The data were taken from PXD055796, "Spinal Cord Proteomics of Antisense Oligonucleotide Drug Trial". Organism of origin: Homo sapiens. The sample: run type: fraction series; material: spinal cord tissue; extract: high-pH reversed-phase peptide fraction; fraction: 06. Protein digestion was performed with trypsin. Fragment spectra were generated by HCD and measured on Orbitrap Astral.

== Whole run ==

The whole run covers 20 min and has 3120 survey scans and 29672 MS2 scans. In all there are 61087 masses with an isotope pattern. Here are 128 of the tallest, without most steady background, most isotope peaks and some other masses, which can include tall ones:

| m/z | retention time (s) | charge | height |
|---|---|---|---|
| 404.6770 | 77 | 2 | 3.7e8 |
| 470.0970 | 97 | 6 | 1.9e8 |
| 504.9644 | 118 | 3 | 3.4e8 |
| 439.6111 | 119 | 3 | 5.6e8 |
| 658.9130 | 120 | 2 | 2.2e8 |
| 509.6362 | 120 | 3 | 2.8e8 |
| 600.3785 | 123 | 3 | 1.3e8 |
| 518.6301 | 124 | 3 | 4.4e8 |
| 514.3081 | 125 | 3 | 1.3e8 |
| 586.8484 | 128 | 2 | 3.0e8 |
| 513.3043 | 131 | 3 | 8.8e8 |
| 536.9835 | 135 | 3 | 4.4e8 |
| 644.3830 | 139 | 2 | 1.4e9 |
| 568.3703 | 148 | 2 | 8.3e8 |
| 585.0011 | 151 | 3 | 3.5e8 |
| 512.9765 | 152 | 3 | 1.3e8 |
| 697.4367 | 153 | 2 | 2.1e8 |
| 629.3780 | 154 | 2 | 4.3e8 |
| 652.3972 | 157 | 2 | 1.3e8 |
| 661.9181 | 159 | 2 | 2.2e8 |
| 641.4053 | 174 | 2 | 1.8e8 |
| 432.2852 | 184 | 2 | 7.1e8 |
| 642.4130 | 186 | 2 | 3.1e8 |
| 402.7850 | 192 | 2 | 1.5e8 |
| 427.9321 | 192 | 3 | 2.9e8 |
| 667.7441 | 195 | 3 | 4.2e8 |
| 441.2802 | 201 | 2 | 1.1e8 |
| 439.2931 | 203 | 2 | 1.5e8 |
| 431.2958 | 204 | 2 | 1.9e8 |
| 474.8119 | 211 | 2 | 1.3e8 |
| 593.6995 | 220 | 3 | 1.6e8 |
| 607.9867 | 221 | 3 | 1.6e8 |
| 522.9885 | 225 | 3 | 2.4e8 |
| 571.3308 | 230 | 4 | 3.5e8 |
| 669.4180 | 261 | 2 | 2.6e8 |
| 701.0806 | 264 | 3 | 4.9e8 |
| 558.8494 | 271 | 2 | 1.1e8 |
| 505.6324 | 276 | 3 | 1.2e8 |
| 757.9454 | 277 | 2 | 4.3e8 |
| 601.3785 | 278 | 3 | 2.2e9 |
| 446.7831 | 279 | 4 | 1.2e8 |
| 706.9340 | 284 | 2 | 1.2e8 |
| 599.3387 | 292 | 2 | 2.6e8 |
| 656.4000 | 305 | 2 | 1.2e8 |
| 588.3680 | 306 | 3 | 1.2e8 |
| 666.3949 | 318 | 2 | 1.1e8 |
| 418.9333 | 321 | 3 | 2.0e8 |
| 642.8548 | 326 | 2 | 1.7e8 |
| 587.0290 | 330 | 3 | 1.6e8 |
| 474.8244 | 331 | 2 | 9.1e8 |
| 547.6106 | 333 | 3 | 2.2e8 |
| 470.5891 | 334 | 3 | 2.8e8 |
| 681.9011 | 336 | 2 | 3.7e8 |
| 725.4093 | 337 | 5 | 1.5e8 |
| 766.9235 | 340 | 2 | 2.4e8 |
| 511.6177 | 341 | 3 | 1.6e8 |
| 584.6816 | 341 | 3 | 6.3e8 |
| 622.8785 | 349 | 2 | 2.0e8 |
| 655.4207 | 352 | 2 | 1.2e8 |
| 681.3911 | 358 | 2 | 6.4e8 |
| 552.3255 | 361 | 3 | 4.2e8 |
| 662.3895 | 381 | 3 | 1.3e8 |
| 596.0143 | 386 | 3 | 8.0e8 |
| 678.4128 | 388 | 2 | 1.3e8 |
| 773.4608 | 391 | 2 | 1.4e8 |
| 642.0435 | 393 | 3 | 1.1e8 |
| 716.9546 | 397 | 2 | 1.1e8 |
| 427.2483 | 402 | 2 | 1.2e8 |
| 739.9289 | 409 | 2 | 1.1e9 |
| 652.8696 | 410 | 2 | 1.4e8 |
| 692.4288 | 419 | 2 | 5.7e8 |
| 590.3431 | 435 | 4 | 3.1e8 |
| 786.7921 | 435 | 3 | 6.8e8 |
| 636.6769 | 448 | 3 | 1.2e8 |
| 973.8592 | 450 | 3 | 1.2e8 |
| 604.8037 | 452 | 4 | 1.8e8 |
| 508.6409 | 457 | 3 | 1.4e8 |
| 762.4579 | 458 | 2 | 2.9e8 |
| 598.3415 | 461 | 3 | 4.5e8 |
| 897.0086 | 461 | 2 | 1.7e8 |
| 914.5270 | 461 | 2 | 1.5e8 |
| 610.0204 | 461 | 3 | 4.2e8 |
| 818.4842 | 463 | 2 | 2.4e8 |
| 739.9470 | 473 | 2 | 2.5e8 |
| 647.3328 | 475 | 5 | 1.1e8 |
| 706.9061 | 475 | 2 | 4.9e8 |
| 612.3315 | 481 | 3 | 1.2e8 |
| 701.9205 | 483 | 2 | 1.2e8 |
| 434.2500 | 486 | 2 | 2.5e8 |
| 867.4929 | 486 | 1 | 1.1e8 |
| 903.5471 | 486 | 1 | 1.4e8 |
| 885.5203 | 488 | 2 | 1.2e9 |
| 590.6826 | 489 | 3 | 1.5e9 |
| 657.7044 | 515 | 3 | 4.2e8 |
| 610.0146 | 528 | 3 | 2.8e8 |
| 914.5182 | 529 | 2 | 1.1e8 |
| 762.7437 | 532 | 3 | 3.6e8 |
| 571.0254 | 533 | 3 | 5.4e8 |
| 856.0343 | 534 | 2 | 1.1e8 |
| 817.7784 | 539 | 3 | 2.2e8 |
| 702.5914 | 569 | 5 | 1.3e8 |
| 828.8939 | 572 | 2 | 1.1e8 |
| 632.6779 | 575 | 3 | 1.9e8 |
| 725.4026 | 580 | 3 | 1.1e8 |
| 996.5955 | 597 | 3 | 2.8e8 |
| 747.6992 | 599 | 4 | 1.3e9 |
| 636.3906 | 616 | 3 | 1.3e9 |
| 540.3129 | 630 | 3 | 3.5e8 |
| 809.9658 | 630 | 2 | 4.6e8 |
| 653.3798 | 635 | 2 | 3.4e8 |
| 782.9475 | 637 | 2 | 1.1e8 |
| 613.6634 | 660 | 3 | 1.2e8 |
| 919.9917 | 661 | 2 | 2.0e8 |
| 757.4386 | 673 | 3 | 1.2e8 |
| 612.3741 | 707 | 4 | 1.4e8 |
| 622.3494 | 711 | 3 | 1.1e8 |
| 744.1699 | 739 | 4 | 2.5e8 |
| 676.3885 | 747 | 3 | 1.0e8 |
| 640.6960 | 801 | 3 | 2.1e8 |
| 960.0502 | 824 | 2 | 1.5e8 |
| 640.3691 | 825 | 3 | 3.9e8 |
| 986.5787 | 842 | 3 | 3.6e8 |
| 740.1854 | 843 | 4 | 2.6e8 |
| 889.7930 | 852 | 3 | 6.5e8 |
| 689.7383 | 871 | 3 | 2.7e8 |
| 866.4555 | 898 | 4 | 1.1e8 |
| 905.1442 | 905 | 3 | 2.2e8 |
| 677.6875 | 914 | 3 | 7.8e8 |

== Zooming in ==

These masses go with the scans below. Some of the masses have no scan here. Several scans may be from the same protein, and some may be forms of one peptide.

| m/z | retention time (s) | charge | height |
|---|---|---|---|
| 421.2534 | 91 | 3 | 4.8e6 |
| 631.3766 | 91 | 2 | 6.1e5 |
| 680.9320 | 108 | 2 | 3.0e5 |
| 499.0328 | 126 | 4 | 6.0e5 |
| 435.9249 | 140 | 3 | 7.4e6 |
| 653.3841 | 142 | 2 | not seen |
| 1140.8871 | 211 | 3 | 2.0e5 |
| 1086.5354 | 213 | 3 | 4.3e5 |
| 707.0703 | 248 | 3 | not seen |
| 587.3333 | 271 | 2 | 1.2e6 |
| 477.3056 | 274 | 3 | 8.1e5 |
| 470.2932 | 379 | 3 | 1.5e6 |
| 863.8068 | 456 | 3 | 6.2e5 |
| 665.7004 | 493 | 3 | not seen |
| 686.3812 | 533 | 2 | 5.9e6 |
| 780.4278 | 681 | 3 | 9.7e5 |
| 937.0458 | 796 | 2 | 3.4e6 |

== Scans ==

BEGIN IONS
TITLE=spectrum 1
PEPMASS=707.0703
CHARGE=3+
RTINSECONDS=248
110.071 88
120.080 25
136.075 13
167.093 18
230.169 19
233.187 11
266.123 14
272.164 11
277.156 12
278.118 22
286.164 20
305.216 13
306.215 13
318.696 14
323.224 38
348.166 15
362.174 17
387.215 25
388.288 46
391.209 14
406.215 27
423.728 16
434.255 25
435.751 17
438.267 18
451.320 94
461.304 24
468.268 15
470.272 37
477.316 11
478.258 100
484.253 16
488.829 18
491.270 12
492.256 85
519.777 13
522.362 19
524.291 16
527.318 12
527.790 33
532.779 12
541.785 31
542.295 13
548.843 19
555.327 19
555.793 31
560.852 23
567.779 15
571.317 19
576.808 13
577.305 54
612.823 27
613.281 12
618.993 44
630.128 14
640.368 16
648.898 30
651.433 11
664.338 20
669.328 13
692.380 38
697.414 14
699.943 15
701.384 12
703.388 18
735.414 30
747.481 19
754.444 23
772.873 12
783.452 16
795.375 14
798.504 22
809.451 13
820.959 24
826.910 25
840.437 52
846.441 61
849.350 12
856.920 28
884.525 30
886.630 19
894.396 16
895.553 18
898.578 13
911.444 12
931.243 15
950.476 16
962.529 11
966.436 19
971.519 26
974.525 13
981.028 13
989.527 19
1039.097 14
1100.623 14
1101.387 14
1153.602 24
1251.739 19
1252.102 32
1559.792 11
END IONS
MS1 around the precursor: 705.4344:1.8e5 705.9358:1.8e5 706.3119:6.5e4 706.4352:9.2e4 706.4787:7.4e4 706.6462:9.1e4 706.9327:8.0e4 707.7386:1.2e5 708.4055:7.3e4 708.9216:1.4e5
Top hit: [+304.2071]-EHFQHVAAPYIAK[+304.2071]
ID confidence: 99%
From: Activity-dependent neuroprotector homeobox protein (ADNP, Q9H2P0)
Explained peaks: immonium H 110.071 | immonium F 120.080 | immonium Y 136.075 | b(2)-H2O++ 277.156 | b(2)++ 286.164 | cleaved tag 305.216 | b(4)++ 423.728 | b(1)+ 434.255 | y(1)+ 451.320 | b(5)++ 492.256 | y(2)+ 522.362 | b(6)-H2O++ 532.779 | b(6)++ 541.785 | b(2)+ 571.317 | b(7)++ 577.305 | b(8)++ 612.823 | p-NH3+++ 701.384 | y(4)+ 798.504 | b(4)+ 846.441 | y(5)+ 895.553 | b(7)+ 1153.602

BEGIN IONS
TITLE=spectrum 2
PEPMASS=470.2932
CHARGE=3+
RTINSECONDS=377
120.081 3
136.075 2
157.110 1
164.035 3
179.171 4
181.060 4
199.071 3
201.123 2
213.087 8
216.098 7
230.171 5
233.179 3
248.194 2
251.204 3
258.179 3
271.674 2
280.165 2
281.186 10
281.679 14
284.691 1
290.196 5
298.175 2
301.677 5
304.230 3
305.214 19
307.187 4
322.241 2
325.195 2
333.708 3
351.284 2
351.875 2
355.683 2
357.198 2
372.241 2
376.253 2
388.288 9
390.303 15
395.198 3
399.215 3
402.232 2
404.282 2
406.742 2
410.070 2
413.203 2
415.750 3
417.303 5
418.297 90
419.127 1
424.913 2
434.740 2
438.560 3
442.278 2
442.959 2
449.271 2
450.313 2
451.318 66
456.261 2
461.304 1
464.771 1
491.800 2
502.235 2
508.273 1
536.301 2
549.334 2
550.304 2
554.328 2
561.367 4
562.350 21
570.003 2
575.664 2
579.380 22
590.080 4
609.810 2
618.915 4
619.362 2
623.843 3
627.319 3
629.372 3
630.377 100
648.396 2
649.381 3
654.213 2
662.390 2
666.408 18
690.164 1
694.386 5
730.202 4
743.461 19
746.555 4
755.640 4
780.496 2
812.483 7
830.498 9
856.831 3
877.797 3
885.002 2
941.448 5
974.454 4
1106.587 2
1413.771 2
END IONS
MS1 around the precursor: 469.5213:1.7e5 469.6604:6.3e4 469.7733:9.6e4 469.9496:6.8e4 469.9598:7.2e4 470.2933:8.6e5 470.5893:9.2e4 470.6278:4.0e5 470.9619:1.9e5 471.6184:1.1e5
Top hit: [+304.2071]-IPDISQK[+304.2071]
ID confidence: 70%
From: SH3-containing GRB2-like protein 3-interacting protein 1 (SGIP1, Q9BQI5), if the peptide is right
Explained peaks: int(IS) 201.123 | int(PD) 213.087 | int(SQ) 216.098 | y(2)-NH3++ 281.679 | y(2)++ 290.196 | cleaved tag 305.214 | y(3)-NH3++ 325.195 | y(3)++ 333.708 | a(1)+ 390.303 | int(PDIS) 413.203 | b(1)+ 418.297 | y(1)+ 451.318 | y(2)-H2O+ 561.367 | y(2)-NH3+ 562.350 | y(2)+ 579.380 | b(3)+ 630.377 | y(3)-H2O+ 648.396 | y(3)-NH3+ 649.381 | y(3)+ 666.408 | b(4)+ 743.461 | b(5)-H2O+ 812.483 | b(5)+ 830.498

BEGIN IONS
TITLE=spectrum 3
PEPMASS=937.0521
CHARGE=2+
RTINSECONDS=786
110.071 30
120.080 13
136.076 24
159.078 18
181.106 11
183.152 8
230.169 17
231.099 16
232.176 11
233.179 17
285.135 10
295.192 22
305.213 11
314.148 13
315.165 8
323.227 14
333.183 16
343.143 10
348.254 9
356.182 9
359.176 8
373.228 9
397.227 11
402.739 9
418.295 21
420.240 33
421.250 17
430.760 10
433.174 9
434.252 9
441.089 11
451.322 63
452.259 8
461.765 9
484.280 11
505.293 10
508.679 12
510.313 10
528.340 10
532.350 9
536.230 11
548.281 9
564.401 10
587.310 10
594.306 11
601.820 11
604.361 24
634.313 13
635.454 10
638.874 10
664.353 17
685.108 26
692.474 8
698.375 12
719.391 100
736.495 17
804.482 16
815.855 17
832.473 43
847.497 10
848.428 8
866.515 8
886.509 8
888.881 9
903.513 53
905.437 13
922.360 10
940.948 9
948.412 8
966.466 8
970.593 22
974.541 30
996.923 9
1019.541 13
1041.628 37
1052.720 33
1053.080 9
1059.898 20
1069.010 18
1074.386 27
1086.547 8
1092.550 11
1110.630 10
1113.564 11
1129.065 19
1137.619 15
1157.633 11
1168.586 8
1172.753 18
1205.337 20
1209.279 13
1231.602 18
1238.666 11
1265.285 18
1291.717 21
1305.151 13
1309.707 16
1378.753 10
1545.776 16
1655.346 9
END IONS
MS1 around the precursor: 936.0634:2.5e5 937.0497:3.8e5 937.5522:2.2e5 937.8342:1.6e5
Top hit: [+304.2071]-DLADLAAYTALK[+304.2071]
ID confidence: 99%
From: Laminin subunit alpha-5 (LAMA5, O15230)
Explained peaks: immonium Y 136.076 | cleaved tag 305.213 | b(1)+ 420.240 | y(1)+ 451.322 | y(2)+ 564.401 | b(3)+ 604.361 | y(3)+ 635.454 | b(4)+ 719.391 | y(4)+ 736.495 | a(5)+ 804.482 | b(5)+ 832.473 | b(6)+ 903.513 | y(6)+ 970.593 | b(7)+ 974.541 | y(7)+ 1041.628 | b(8)+ 1137.619 | b(9)+ 1238.666 | b(10)+ 1309.707

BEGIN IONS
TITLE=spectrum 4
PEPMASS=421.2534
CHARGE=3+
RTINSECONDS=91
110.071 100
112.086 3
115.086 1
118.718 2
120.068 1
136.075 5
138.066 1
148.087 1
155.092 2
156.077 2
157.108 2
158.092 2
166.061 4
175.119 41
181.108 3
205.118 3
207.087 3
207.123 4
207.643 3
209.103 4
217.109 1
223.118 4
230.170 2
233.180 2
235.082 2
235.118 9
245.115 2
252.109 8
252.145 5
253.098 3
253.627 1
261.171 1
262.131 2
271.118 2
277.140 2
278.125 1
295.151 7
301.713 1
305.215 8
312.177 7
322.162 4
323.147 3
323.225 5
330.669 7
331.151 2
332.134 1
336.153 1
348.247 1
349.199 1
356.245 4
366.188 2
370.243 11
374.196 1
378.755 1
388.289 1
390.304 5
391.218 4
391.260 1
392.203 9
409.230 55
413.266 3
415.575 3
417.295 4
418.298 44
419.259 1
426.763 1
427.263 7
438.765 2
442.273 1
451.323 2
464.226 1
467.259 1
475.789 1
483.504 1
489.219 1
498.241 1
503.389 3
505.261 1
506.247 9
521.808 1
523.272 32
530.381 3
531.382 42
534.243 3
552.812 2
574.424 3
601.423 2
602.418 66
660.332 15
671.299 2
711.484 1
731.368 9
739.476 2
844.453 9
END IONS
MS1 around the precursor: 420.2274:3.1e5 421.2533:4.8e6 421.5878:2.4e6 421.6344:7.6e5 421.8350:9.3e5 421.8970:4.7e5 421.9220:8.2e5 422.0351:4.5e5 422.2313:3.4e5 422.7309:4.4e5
Top hit: [+304.2071]-LLAHNPHR
ID confidence: 99%
From: Neutral alpha-glucosidase AB (GANAB, Q14697)
Explained peaks: immonium H 110.071 | immonium R-NH3 112.086 | y(1)-H2O+ 157.108 | y(1)-NH3+ 158.092 | y(1)+ 175.119 | int(AH-CO) 181.108 | y(3)++ 205.118 | int(PH-CO) 207.123 | int(AH) 209.103 | int(PH) 235.118 | int(HN) 252.109 | y(4)-NH3++ 253.627 | y(2)-NH3+ 295.151 | cleaved tag 305.215 | y(2)+ 312.177 | int(AHN) 323.147 | y(5)++ 330.669 | y(6)++ 366.188 | b(4)++ 370.243 | a(1)+ 390.304 | y(3)-H2O+ 391.218 | y(3)-NH3+ 392.203 | y(3)+ 409.230 | p-NH3+++ 415.575 | b(1)+ 418.298 | b(5)++ 427.263 | b(6)++ 475.789 | a(2)+ 503.389 | y(4)-H2O+ 505.261 | y(4)-NH3+ 506.247 | y(4)+ 523.272 | b(2)+ 531.382 | a(3)+ 574.424 | b(3)+ 602.418 | y(5)+ 660.332 | a(4)+ 711.484 | y(6)+ 731.368 | b(4)+ 739.476 | y(7)+ 844.453

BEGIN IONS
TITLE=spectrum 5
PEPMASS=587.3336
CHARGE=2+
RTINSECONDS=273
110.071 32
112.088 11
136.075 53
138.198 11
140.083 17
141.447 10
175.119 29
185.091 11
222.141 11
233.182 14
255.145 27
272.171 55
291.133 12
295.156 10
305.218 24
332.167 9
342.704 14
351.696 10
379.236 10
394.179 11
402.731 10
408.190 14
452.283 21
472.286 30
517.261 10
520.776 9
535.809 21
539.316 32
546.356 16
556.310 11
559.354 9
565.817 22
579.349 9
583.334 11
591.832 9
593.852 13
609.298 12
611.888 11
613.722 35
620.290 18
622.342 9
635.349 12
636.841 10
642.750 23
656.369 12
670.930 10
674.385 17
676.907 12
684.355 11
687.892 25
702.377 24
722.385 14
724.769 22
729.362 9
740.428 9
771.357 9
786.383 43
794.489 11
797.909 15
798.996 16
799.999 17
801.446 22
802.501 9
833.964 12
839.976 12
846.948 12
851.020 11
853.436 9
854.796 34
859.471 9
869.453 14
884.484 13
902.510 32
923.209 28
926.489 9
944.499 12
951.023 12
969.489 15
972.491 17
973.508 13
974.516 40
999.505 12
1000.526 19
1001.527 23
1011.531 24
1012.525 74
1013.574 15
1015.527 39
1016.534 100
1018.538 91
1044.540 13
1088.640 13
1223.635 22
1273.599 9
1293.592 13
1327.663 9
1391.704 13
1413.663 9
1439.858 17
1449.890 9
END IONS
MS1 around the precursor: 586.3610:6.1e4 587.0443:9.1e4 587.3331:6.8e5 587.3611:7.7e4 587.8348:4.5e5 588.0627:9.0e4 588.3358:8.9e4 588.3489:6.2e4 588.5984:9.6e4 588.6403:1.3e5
Top hit: [+304.2071]-FSYVTPR
ID confidence: 99%
From: Ubiquitin carboxyl-terminal hydrolase 15 (USP15, Q9Y4E8)
Explained peaks: immonium R-NH3 112.088 | immonium Y 136.075 | y(1)+ 175.119 | y(2)-NH3+ 255.145 | y(2)+ 272.171 | b(1)+ 452.283 | y(4)+ 472.286 | b(2)+ 539.316 | y(5)+ 635.349 | a(3)+ 674.385 | b(3)+ 702.377 | y(6)+ 722.385 | b(4)+ 801.446 | b(5)-H2O+ 884.484

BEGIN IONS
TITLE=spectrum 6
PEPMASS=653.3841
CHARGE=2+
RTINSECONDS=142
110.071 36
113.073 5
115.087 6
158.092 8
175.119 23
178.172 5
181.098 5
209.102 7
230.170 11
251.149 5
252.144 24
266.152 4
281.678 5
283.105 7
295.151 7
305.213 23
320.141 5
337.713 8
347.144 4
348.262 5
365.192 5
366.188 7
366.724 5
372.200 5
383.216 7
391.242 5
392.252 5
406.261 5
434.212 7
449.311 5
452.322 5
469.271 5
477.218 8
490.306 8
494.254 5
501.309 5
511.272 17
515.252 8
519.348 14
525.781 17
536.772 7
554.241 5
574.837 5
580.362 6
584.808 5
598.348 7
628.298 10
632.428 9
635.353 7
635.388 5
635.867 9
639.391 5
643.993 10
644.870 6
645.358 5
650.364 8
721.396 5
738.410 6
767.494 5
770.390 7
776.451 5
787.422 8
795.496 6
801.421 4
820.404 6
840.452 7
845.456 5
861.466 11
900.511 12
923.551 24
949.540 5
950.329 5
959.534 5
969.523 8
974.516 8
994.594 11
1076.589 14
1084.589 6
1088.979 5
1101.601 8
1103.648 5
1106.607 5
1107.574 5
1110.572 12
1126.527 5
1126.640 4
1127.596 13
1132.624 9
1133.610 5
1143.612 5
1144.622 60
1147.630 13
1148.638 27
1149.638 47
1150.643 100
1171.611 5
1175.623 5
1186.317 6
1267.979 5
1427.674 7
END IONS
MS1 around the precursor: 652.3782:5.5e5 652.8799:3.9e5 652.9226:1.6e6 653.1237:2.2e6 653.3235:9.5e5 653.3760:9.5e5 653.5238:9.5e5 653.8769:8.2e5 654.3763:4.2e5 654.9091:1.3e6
Top hit: [+304.2071]-TLLYQAHR
ID confidence: 99%
From: Neutral alpha-glucosidase AB (GANAB, Q14697)
Explained peaks: immonium H 110.071 | y(1)-NH3+ 158.092 | y(1)+ 175.119 | y(2)-NH3+ 295.151 | cleaved tag 305.213 | y(3)-NH3+ 366.188 | y(3)+ 383.216 | b(1)+ 406.261 | y(4)-NH3+ 494.254 | y(4)+ 511.272 | b(2)+ 519.348 | b(3)+ 632.428 | p-NH3++ 644.870 | y(6)-NH3+ 770.390 | y(6)+ 787.422 | b(4)+ 795.496 | y(7)+ 900.511 | b(5)+ 923.551 | b(6)+ 994.594

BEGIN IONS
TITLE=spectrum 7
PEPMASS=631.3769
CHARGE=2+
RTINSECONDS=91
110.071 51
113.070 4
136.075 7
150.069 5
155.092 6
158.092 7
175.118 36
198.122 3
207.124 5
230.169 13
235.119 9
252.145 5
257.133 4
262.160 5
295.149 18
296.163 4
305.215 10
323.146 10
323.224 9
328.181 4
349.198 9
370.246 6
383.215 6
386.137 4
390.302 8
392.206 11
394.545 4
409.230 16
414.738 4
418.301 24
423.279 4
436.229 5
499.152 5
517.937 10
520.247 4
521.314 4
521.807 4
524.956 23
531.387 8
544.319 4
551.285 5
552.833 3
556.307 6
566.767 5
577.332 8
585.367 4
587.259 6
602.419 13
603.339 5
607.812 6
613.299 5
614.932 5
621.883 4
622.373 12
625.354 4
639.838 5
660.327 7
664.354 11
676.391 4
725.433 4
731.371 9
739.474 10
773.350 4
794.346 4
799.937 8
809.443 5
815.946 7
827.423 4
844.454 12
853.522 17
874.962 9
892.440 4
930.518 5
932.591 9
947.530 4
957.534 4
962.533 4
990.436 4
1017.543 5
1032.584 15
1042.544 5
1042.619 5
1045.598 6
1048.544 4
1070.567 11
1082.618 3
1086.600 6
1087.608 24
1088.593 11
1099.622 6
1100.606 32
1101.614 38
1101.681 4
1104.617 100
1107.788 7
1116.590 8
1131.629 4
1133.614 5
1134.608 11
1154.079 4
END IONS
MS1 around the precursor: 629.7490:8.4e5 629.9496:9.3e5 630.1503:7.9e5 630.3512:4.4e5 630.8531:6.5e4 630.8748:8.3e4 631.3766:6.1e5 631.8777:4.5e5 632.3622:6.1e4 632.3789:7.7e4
The same neutral mass as scan 4, at another charge and at about the same time. Recurring here: that scan's b(3)+, b(4)+, b(4)++, y(1)+, y(3)+, y(5)+, y(6)+ and y(7)+.
Top hit: [+304.2071]-LLAHNPHR
ID confidence: 98%
From: Neutral alpha-glucosidase AB (GANAB, Q14697)
Explained peaks: immonium H 110.071 | y(1)-NH3+ 158.092 | y(1)+ 175.118 | y(2)-NH3+ 295.149 | cleaved tag 305.215 | int(AHN) 323.146 | b(4)++ 370.246 | a(1)+ 390.302 | y(3)-NH3+ 392.206 | y(3)+ 409.230 | b(1)+ 418.301 | int(LAHN) 436.229 | b(2)+ 531.387 | b(7)++ 544.319 | b(3)+ 602.419 | p-H2O++ 622.373 | y(5)+ 660.327 | y(6)+ 731.371 | b(4)+ 739.474 | y(7)-NH3+ 827.423 | y(7)+ 844.454 | b(5)+ 853.522

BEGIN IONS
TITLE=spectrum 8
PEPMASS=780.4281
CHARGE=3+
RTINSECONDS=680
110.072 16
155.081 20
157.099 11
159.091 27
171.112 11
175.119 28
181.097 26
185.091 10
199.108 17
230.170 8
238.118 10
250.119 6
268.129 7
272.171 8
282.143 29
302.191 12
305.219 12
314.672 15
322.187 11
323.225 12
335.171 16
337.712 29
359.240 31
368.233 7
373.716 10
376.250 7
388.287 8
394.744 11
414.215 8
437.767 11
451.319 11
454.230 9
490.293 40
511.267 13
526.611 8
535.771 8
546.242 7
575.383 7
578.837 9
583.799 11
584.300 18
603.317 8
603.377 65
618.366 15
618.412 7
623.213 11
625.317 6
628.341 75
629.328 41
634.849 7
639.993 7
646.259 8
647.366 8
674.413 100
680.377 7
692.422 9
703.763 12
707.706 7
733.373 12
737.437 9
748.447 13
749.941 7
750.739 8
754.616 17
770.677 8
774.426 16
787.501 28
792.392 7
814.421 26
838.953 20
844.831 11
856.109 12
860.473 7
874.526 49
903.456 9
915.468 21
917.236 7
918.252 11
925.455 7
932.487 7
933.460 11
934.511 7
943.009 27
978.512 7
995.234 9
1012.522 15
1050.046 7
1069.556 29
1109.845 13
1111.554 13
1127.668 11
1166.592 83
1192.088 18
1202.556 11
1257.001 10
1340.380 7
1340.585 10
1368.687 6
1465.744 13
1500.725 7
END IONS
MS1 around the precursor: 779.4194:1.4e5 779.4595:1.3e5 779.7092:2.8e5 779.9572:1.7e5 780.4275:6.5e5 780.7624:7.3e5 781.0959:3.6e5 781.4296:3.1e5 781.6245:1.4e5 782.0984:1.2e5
Top hit: [+304.2071]-ANLAISPTTPGPTWPGDALR
ID confidence: 99%
From: Neurochondrin (NCDN, Q9UBB6)
Explained peaks: int(PG) 155.081 | int(SP-CO) 157.099 | immonium W 159.091 | int(PT-CO) 171.112 | y(1)+ 175.119 | int(PT-H2O) 181.097 | int(SP) 185.091 | int(PT) 199.108 | y(6)++ 314.672 | y(3)+ 359.240 | b(1)+ 376.250 | int(PTTPG) 454.230 | b(2)+ 490.293 | a(3)+ 575.383 | y(11)++ 583.799 | b(3)+ 603.377 | y(12)-H2O++ 625.317 | y(6)+ 628.341 | b(4)+ 674.413 | y(14)++ 733.373 | p-H2O+++ 774.426 | b(5)+ 787.501 | y(7)+ 814.421 | b(6)+ 874.526 | y(8)+ 915.468 | y(9)+ 1012.522 | y(10)+ 1069.556 | y(11)+ 1166.592 | y(13)+ 1368.687 | y(14)+ 1465.744

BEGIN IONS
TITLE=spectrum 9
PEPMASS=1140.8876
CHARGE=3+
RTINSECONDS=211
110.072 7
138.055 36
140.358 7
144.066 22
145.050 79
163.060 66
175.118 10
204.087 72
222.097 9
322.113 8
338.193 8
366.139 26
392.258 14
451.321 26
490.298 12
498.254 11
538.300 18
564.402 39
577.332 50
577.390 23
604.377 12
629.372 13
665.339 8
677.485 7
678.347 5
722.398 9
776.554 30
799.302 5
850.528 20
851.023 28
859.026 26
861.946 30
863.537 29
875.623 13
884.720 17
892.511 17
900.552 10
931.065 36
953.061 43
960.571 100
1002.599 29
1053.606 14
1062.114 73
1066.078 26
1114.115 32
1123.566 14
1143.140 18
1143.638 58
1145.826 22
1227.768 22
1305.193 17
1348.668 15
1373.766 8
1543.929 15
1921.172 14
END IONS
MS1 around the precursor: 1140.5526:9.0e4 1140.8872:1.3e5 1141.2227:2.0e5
Top hit: [+304.2071]-AN[+1702.5813]HSGAVVLLK[+304.2071] picked at isotope +1
ID confidence: 90%
From: Integrin alpha-6 (ITGA6, P23229)
Explained peaks: immonium H 110.072 | HexNAc fragment oxonium 138.055 | HexNAc fragment oxonium 144.066 | HexNAc oxonium 204.087 | HexHexNAc oxonium 366.139 | y(1)+ 451.321 | b(2)+ 490.298 | y(2)+ 564.402 | b(9)++ 577.332 | y(3)+ 677.485 | y(4)+ 776.554 | Y0++ 859.026 | y(5)+ 875.623 | Y1++ 960.571 | Y2++ 1062.114 | Y3++ 1143.140 | Y3++ M+1 1143.638 | y(9)+ 1227.768 | Y5++ 1305.193

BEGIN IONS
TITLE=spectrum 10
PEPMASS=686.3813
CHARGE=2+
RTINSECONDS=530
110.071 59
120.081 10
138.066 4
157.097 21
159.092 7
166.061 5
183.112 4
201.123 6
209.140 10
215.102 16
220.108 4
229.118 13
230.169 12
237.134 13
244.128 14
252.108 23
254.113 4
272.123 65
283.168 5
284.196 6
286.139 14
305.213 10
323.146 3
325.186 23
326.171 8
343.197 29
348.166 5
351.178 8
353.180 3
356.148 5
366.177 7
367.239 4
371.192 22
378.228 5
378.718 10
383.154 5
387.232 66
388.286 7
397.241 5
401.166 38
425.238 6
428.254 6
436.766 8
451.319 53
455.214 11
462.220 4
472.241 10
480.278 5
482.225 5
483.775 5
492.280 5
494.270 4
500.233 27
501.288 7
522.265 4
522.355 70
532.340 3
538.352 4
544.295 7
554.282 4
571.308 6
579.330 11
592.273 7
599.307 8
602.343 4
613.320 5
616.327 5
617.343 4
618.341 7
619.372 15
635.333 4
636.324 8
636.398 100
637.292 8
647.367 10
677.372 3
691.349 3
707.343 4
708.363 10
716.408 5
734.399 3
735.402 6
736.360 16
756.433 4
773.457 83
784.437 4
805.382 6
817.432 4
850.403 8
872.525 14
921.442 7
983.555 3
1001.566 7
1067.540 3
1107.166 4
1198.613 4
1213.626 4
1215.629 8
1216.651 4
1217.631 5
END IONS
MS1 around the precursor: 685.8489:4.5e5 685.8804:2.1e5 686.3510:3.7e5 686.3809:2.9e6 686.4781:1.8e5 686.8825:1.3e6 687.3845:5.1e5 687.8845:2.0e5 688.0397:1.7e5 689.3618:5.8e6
Top hit: [+304.2071]-C[+57.0215]GDVNAK[+304.2071]
ID confidence: 90%
From: KN motif and ankyrin repeat domain-containing protein 1 (KANK1, Q14678)
Explained peaks: int(GDV) 272.123 | cleaved tag 305.213 | y(1)+ 451.319 | a(2)+ 494.270 | b(2)+ 522.265 | y(2)+ 522.355 | y(3)-NH3+ 619.372 | y(3)+ 636.398 | b(3)+ 637.292 | p-H2O++ 677.372 | a(4)+ 708.363 | b(4)+ 736.360 | b(5)+ 850.403 | b(6)+ 921.442

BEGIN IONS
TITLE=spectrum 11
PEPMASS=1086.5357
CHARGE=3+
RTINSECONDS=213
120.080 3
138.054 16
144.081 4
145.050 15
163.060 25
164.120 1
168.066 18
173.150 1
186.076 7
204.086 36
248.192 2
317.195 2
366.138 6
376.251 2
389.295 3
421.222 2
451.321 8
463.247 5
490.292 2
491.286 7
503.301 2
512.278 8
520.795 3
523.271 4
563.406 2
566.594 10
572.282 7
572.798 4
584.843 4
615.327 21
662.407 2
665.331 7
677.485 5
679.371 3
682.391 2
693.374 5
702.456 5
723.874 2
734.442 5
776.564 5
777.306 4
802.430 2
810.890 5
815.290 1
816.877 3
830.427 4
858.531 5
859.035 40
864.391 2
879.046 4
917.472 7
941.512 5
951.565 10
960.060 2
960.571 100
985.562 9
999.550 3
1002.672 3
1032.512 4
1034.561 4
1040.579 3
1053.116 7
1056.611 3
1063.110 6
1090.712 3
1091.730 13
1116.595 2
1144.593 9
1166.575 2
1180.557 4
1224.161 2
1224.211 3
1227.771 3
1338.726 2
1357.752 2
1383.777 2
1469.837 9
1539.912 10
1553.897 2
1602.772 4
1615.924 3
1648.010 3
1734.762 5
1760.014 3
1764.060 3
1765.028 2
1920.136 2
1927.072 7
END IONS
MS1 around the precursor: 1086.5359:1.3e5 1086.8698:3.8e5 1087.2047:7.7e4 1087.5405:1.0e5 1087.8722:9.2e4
Top hit: [+304.2071]-AN[+1540.5285]HSGAVVLLK[+304.2071]
ID confidence: 90%
From: Integrin alpha-6 (ITGA6, P23229)
Explained peaks: HexNAc fragment oxonium 138.054 | HexNAc-2H2O oxonium 168.066 | HexNAc-H2O oxonium 186.076 | HexNAc oxonium 204.086 | HexHexNAc oxonium 366.138 | b(1)+ 376.251 | y(1)+ 451.321 | b(2)+ 490.292 | b(8)-NH3++ 512.278 | b(8)++ 520.795 | y(10)-H2O++ 662.407 | y(3)+ 677.485 | y(4)+ 776.564 | Y0++ 859.035 | b(7)+ 941.512 | Y1++ 960.571 | b(8)+ 1040.579 | y(8)+ 1090.712 | Y4++ 1224.161 | y(9)+ 1227.771 | Y1+ 1920.136

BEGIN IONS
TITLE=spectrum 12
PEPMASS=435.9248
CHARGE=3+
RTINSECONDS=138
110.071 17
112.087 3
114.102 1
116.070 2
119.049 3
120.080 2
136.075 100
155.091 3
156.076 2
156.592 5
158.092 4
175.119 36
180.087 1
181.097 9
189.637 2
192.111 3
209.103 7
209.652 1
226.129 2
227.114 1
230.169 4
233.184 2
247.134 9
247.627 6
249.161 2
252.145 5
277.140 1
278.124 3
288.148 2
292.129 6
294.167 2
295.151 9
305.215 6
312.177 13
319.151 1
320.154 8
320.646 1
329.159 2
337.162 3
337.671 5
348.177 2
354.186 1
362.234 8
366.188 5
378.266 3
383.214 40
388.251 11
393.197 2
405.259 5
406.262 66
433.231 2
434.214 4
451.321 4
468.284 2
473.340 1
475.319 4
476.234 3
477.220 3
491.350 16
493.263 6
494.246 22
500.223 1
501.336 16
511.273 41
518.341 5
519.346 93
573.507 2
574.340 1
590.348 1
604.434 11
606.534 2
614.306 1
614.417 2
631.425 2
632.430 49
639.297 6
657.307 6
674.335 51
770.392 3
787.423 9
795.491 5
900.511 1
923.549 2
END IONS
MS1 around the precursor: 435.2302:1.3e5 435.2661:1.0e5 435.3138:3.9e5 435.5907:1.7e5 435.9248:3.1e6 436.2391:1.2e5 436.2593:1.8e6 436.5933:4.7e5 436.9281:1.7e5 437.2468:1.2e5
The same neutral mass as scan 6, in a different charge state and at about the same time. Recurring here: scan 6's b(3)+, b(4)+, b(5)+, y(1)+, y(3)+, y(4)+, y(6)+ and y(7)+.
Top hit: [+304.2071]-TLLYQAHR
ID confidence: 99%
From: Neutral alpha-glucosidase AB (GANAB, Q14697)
Explained peaks: immonium H 110.071 | immonium R-NH3 112.087 | immonium Y 136.075 | y(2)++ 156.592 | y(1)-NH3+ 158.092 | y(1)+ 175.119 | y(3)++ 192.111 | int(AH) 209.103 | y(4)-NH3++ 247.627 | int(YQ) 292.129 | y(2)-H2O+ 294.167 | y(2)-NH3+ 295.151 | cleaved tag 305.215 | y(2)+ 312.177 | y(5)-NH3++ 329.159 | int(QAH) 337.162 | y(5)++ 337.671 | y(3)-NH3+ 366.188 | a(1)+ 378.266 | y(3)+ 383.214 | b(1)+ 406.262 | a(2)+ 491.350 | y(4)-H2O+ 493.263 | y(4)-NH3+ 494.246 | int(YQAH) 500.223 | b(2)-H2O+ 501.336 | y(4)+ 511.273 | b(2)+ 519.346 | a(3)+ 604.434 | b(3)-H2O+ 614.417 | b(3)+ 632.430 | y(5)-NH3+ 657.307 | y(5)+ 674.335 | y(6)-NH3+ 770.392 | y(6)+ 787.423 | b(4)+ 795.491 | y(7)+ 900.511 | b(5)+ 923.549

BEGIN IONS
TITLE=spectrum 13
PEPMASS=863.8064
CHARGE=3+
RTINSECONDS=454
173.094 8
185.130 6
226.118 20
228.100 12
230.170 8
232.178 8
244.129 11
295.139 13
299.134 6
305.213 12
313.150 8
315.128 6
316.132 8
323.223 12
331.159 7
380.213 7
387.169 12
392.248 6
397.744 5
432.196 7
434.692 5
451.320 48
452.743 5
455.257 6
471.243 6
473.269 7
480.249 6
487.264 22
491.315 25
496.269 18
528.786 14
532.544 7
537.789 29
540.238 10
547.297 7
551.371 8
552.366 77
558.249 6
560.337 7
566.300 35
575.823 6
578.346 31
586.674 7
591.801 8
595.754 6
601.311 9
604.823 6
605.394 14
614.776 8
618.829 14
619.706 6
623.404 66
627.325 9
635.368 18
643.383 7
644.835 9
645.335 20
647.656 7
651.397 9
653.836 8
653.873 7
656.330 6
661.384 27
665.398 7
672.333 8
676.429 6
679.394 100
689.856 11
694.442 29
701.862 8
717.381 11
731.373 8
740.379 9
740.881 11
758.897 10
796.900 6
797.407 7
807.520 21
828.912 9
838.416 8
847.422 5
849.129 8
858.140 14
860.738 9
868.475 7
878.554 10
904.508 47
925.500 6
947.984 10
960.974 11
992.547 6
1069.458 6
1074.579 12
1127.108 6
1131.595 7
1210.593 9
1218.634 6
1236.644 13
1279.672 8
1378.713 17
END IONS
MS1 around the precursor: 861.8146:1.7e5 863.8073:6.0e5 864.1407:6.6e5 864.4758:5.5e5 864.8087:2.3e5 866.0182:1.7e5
Top hit: [+304.2071]-SVSTPQSTGSAATMTALAATK[+304.2071]
ID confidence: 99%
From: Synergin gamma (SYNRG, Q9UMZ2)
Explained peaks: int(AL) 185.130 | int(PQ) 226.118 | int(AAT) 244.129 | int(PQS-H2O) 295.139 | cleaved tag 305.213 | int(PQS) 313.150 | int(SAAT) 331.159 | b(1)+ 392.248 | y(1)+ 451.320 | b(2)+ 491.315 | y(2)+ 552.366 | int(PQSTGS) 558.249 | b(3)-H2O+ 560.337 | b(3)+ 578.346 | y(3)-H2O+ 605.394 | y(3)+ 623.404 | a(4)+ 651.397 | b(4)-H2O+ 661.384 | y(4)-H2O+ 676.429 | b(4)+ 679.394 | y(4)+ 694.442 | y(5)+ 807.520 | y(6)+ 878.554 | b(6)+ 904.508 | b(8)-H2O+ 1074.579 | b(9)-H2O+ 1131.595 | b(10)-H2O+ 1218.634 | b(10)+ 1236.644 | b(12)+ 1378.713

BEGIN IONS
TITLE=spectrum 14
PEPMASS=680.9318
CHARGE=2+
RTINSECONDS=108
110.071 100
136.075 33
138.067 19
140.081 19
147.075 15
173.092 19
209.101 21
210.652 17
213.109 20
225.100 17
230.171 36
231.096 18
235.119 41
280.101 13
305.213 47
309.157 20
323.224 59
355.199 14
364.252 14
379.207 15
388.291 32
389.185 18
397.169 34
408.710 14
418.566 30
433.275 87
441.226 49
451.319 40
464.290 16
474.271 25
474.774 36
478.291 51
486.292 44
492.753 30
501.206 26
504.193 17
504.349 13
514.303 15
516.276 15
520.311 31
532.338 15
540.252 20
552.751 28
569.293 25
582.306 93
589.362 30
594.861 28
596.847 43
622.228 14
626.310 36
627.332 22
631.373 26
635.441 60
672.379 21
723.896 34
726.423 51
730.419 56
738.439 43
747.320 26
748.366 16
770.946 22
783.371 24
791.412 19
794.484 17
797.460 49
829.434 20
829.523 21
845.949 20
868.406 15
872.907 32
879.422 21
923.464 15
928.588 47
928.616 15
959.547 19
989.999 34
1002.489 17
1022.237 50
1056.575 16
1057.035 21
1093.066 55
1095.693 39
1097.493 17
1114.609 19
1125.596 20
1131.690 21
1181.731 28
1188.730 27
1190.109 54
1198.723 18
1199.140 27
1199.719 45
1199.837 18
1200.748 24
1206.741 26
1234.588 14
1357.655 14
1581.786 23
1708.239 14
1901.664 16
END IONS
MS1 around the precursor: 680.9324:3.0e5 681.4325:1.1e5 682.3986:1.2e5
Top hit: [+304.2071]-QVGHALK[+304.2071]
ID confidence: 98%
From: Protein Wnt-4 (WNT4, P56705)
Explained peaks: immonium H 110.071 | cleaved tag 305.213 | b(4)-NH3++ 355.199 | b(1)+ 433.275 | y(1)+ 451.319 | a(2)+ 504.349 | b(2)+ 532.338 | b(3)+ 589.362 | y(3)+ 635.441 | b(4)+ 726.423 | b(5)+ 797.460 | y(5)+ 829.523 | y(6)+ 928.588

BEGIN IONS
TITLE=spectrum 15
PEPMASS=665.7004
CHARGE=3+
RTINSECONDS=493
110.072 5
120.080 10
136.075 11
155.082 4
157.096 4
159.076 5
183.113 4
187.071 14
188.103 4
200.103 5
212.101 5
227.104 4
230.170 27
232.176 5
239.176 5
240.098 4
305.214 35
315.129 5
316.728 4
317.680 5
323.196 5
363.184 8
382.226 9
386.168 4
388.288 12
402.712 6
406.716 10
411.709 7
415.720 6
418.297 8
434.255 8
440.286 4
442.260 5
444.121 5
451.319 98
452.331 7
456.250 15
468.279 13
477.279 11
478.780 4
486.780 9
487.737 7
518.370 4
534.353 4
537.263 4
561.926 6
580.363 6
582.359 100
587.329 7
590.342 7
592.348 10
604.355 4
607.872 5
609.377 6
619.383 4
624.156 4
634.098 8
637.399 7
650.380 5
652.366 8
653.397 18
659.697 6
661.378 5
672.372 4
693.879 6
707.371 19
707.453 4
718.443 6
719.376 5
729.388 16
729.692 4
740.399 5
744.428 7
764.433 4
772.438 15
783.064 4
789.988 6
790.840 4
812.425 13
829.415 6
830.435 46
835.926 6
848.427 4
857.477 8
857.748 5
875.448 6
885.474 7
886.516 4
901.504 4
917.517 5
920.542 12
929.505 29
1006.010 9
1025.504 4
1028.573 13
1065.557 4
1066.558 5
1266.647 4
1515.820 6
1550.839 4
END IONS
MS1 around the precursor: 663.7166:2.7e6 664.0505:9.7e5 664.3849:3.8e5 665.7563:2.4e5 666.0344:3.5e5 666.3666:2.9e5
Top hit: [+304.2071]-YFGGTVVGEQAMK[+304.2071]
ID confidence: 99%
From: Integrin alpha-6 (ITGA6, P23229)
Explained peaks: immonium F 120.080 | immonium Y 136.075 | cleaved tag 305.214 | int(GEQ) 315.129 | int(GEQA) 386.168 | a(1)+ 440.286 | y(1)+ 451.319 | b(1)+ 468.279 | y(2)+ 582.359 | y(3)+ 653.397 | p-H2O+++ 659.697 | b(3)+ 672.372 | b(4)+ 729.388 | y(4)-NH3+ 764.433 | b(5)-H2O+ 812.425 | b(5)+ 830.435 | a(6)+ 901.504 | b(6)+ 929.505 | b(7)+ 1028.573

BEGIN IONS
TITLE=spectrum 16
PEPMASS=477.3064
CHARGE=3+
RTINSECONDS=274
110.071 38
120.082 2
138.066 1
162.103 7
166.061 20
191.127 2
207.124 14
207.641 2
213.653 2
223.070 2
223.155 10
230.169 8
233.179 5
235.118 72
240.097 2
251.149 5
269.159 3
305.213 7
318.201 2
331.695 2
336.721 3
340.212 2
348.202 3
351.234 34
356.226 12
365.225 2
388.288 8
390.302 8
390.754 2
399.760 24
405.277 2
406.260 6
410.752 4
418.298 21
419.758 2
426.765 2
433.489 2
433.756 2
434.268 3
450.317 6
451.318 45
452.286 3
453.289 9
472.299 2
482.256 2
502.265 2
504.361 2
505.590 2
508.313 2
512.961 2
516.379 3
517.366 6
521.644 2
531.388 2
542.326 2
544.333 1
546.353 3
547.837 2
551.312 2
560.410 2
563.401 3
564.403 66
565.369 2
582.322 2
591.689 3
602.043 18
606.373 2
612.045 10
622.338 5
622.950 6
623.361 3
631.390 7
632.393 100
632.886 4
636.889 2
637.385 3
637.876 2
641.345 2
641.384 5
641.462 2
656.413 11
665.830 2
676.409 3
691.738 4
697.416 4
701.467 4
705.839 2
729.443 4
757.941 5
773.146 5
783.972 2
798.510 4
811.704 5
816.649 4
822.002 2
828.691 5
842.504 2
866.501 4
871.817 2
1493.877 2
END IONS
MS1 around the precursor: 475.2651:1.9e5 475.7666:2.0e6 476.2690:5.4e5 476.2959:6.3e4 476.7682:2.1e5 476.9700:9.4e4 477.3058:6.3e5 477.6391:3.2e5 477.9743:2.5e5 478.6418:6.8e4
Top hit: [+304.2071]-IVDPHIK[+304.2071]
ID confidence: 99%
From: Neutral alpha-glucosidase AB (GANAB, Q14697)
Explained peaks: immonium H 110.071 | int(PH-CO) 207.124 | int(HI-CO) 223.155 | int(PH) 235.118 | int(HI) 251.149 | cleaved tag 305.213 | int(PHI) 348.202 | y(3)++ 351.234 | a(1)+ 390.302 | y(4)++ 399.760 | b(1)+ 418.298 | b(5)++ 433.756 | y(1)+ 451.318 | b(2)+ 517.366 | y(2)+ 564.403 | b(3)+ 632.393 | y(3)+ 701.467 | b(4)+ 729.443 | y(4)+ 798.510 | b(5)+ 866.501

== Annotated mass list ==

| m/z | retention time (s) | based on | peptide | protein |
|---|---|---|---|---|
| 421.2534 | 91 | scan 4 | [+304.2071]-LLAHNPHR | GANAB |
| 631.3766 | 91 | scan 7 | [+304.2071]-LLAHNPHR | GANAB |
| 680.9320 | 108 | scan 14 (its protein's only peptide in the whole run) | [+304.2071]-QVGHALK[+304.2071] | WNT4 (rests on one peptide) |
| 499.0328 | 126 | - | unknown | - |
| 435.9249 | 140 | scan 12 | [+304.2071]-TLLYQAHR | GANAB |
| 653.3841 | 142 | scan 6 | [+304.2071]-TLLYQAHR | GANAB |
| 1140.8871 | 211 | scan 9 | [+304.2071]-AN[+1702.5813]HSGAVVLLK[+304.2071] picked at isotope +1 | ITGA6 |
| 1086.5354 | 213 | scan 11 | [+304.2071]-AN[+1540.5285]HSGAVVLLK[+304.2071] | ITGA6 |
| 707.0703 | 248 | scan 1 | [+304.2071]-EHFQHVAAPYIAK[+304.2071] | ADNP |
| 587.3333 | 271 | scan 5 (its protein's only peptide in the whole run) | [+304.2071]-FSYVTPR | USP15 (rests on one peptide) |
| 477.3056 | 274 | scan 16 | [+304.2071]-IVDPHIK[+304.2071] | GANAB |
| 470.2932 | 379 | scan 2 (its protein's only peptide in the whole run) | [+304.2071]-IPDISQK[+304.2071] (uncertain) | SGIP1, if the peptide is right (rests on one peptide) |
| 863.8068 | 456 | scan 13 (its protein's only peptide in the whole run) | [+304.2071]-SVSTPQSTGSAATMTALAATK[+304.2071] | SYNRG (rests on one peptide) |
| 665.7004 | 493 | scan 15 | [+304.2071]-YFGGTVVGEQAMK[+304.2071] | ITGA6 |
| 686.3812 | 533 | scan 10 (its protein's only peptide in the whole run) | [+304.2071]-C[+57.0215]GDVNAK[+304.2071] | KANK1 (rests on one peptide) |
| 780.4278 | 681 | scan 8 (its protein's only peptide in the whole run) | [+304.2071]-ANLAISPTTPGPTWPGDALR | NCDN (rests on one peptide) |
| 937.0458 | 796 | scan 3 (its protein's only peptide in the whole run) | [+304.2071]-DLADLAAYTALK[+304.2071] | LAMA5 (rests on one peptide) |

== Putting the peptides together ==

- Scans 4, 6, 7, 12 and 16: 3 peptides of Neutral alpha-glucosidase AB (GANAB, Q14697). These scans cover residues 302-309, 466-472 and 713-720 of its 944 residues.
- Scans 9, 11 and 15: 2 peptides of Integrin alpha-6 (ITGA6, P23229). These scans cover residues 322-332 and 848-860 of its 1130 residues.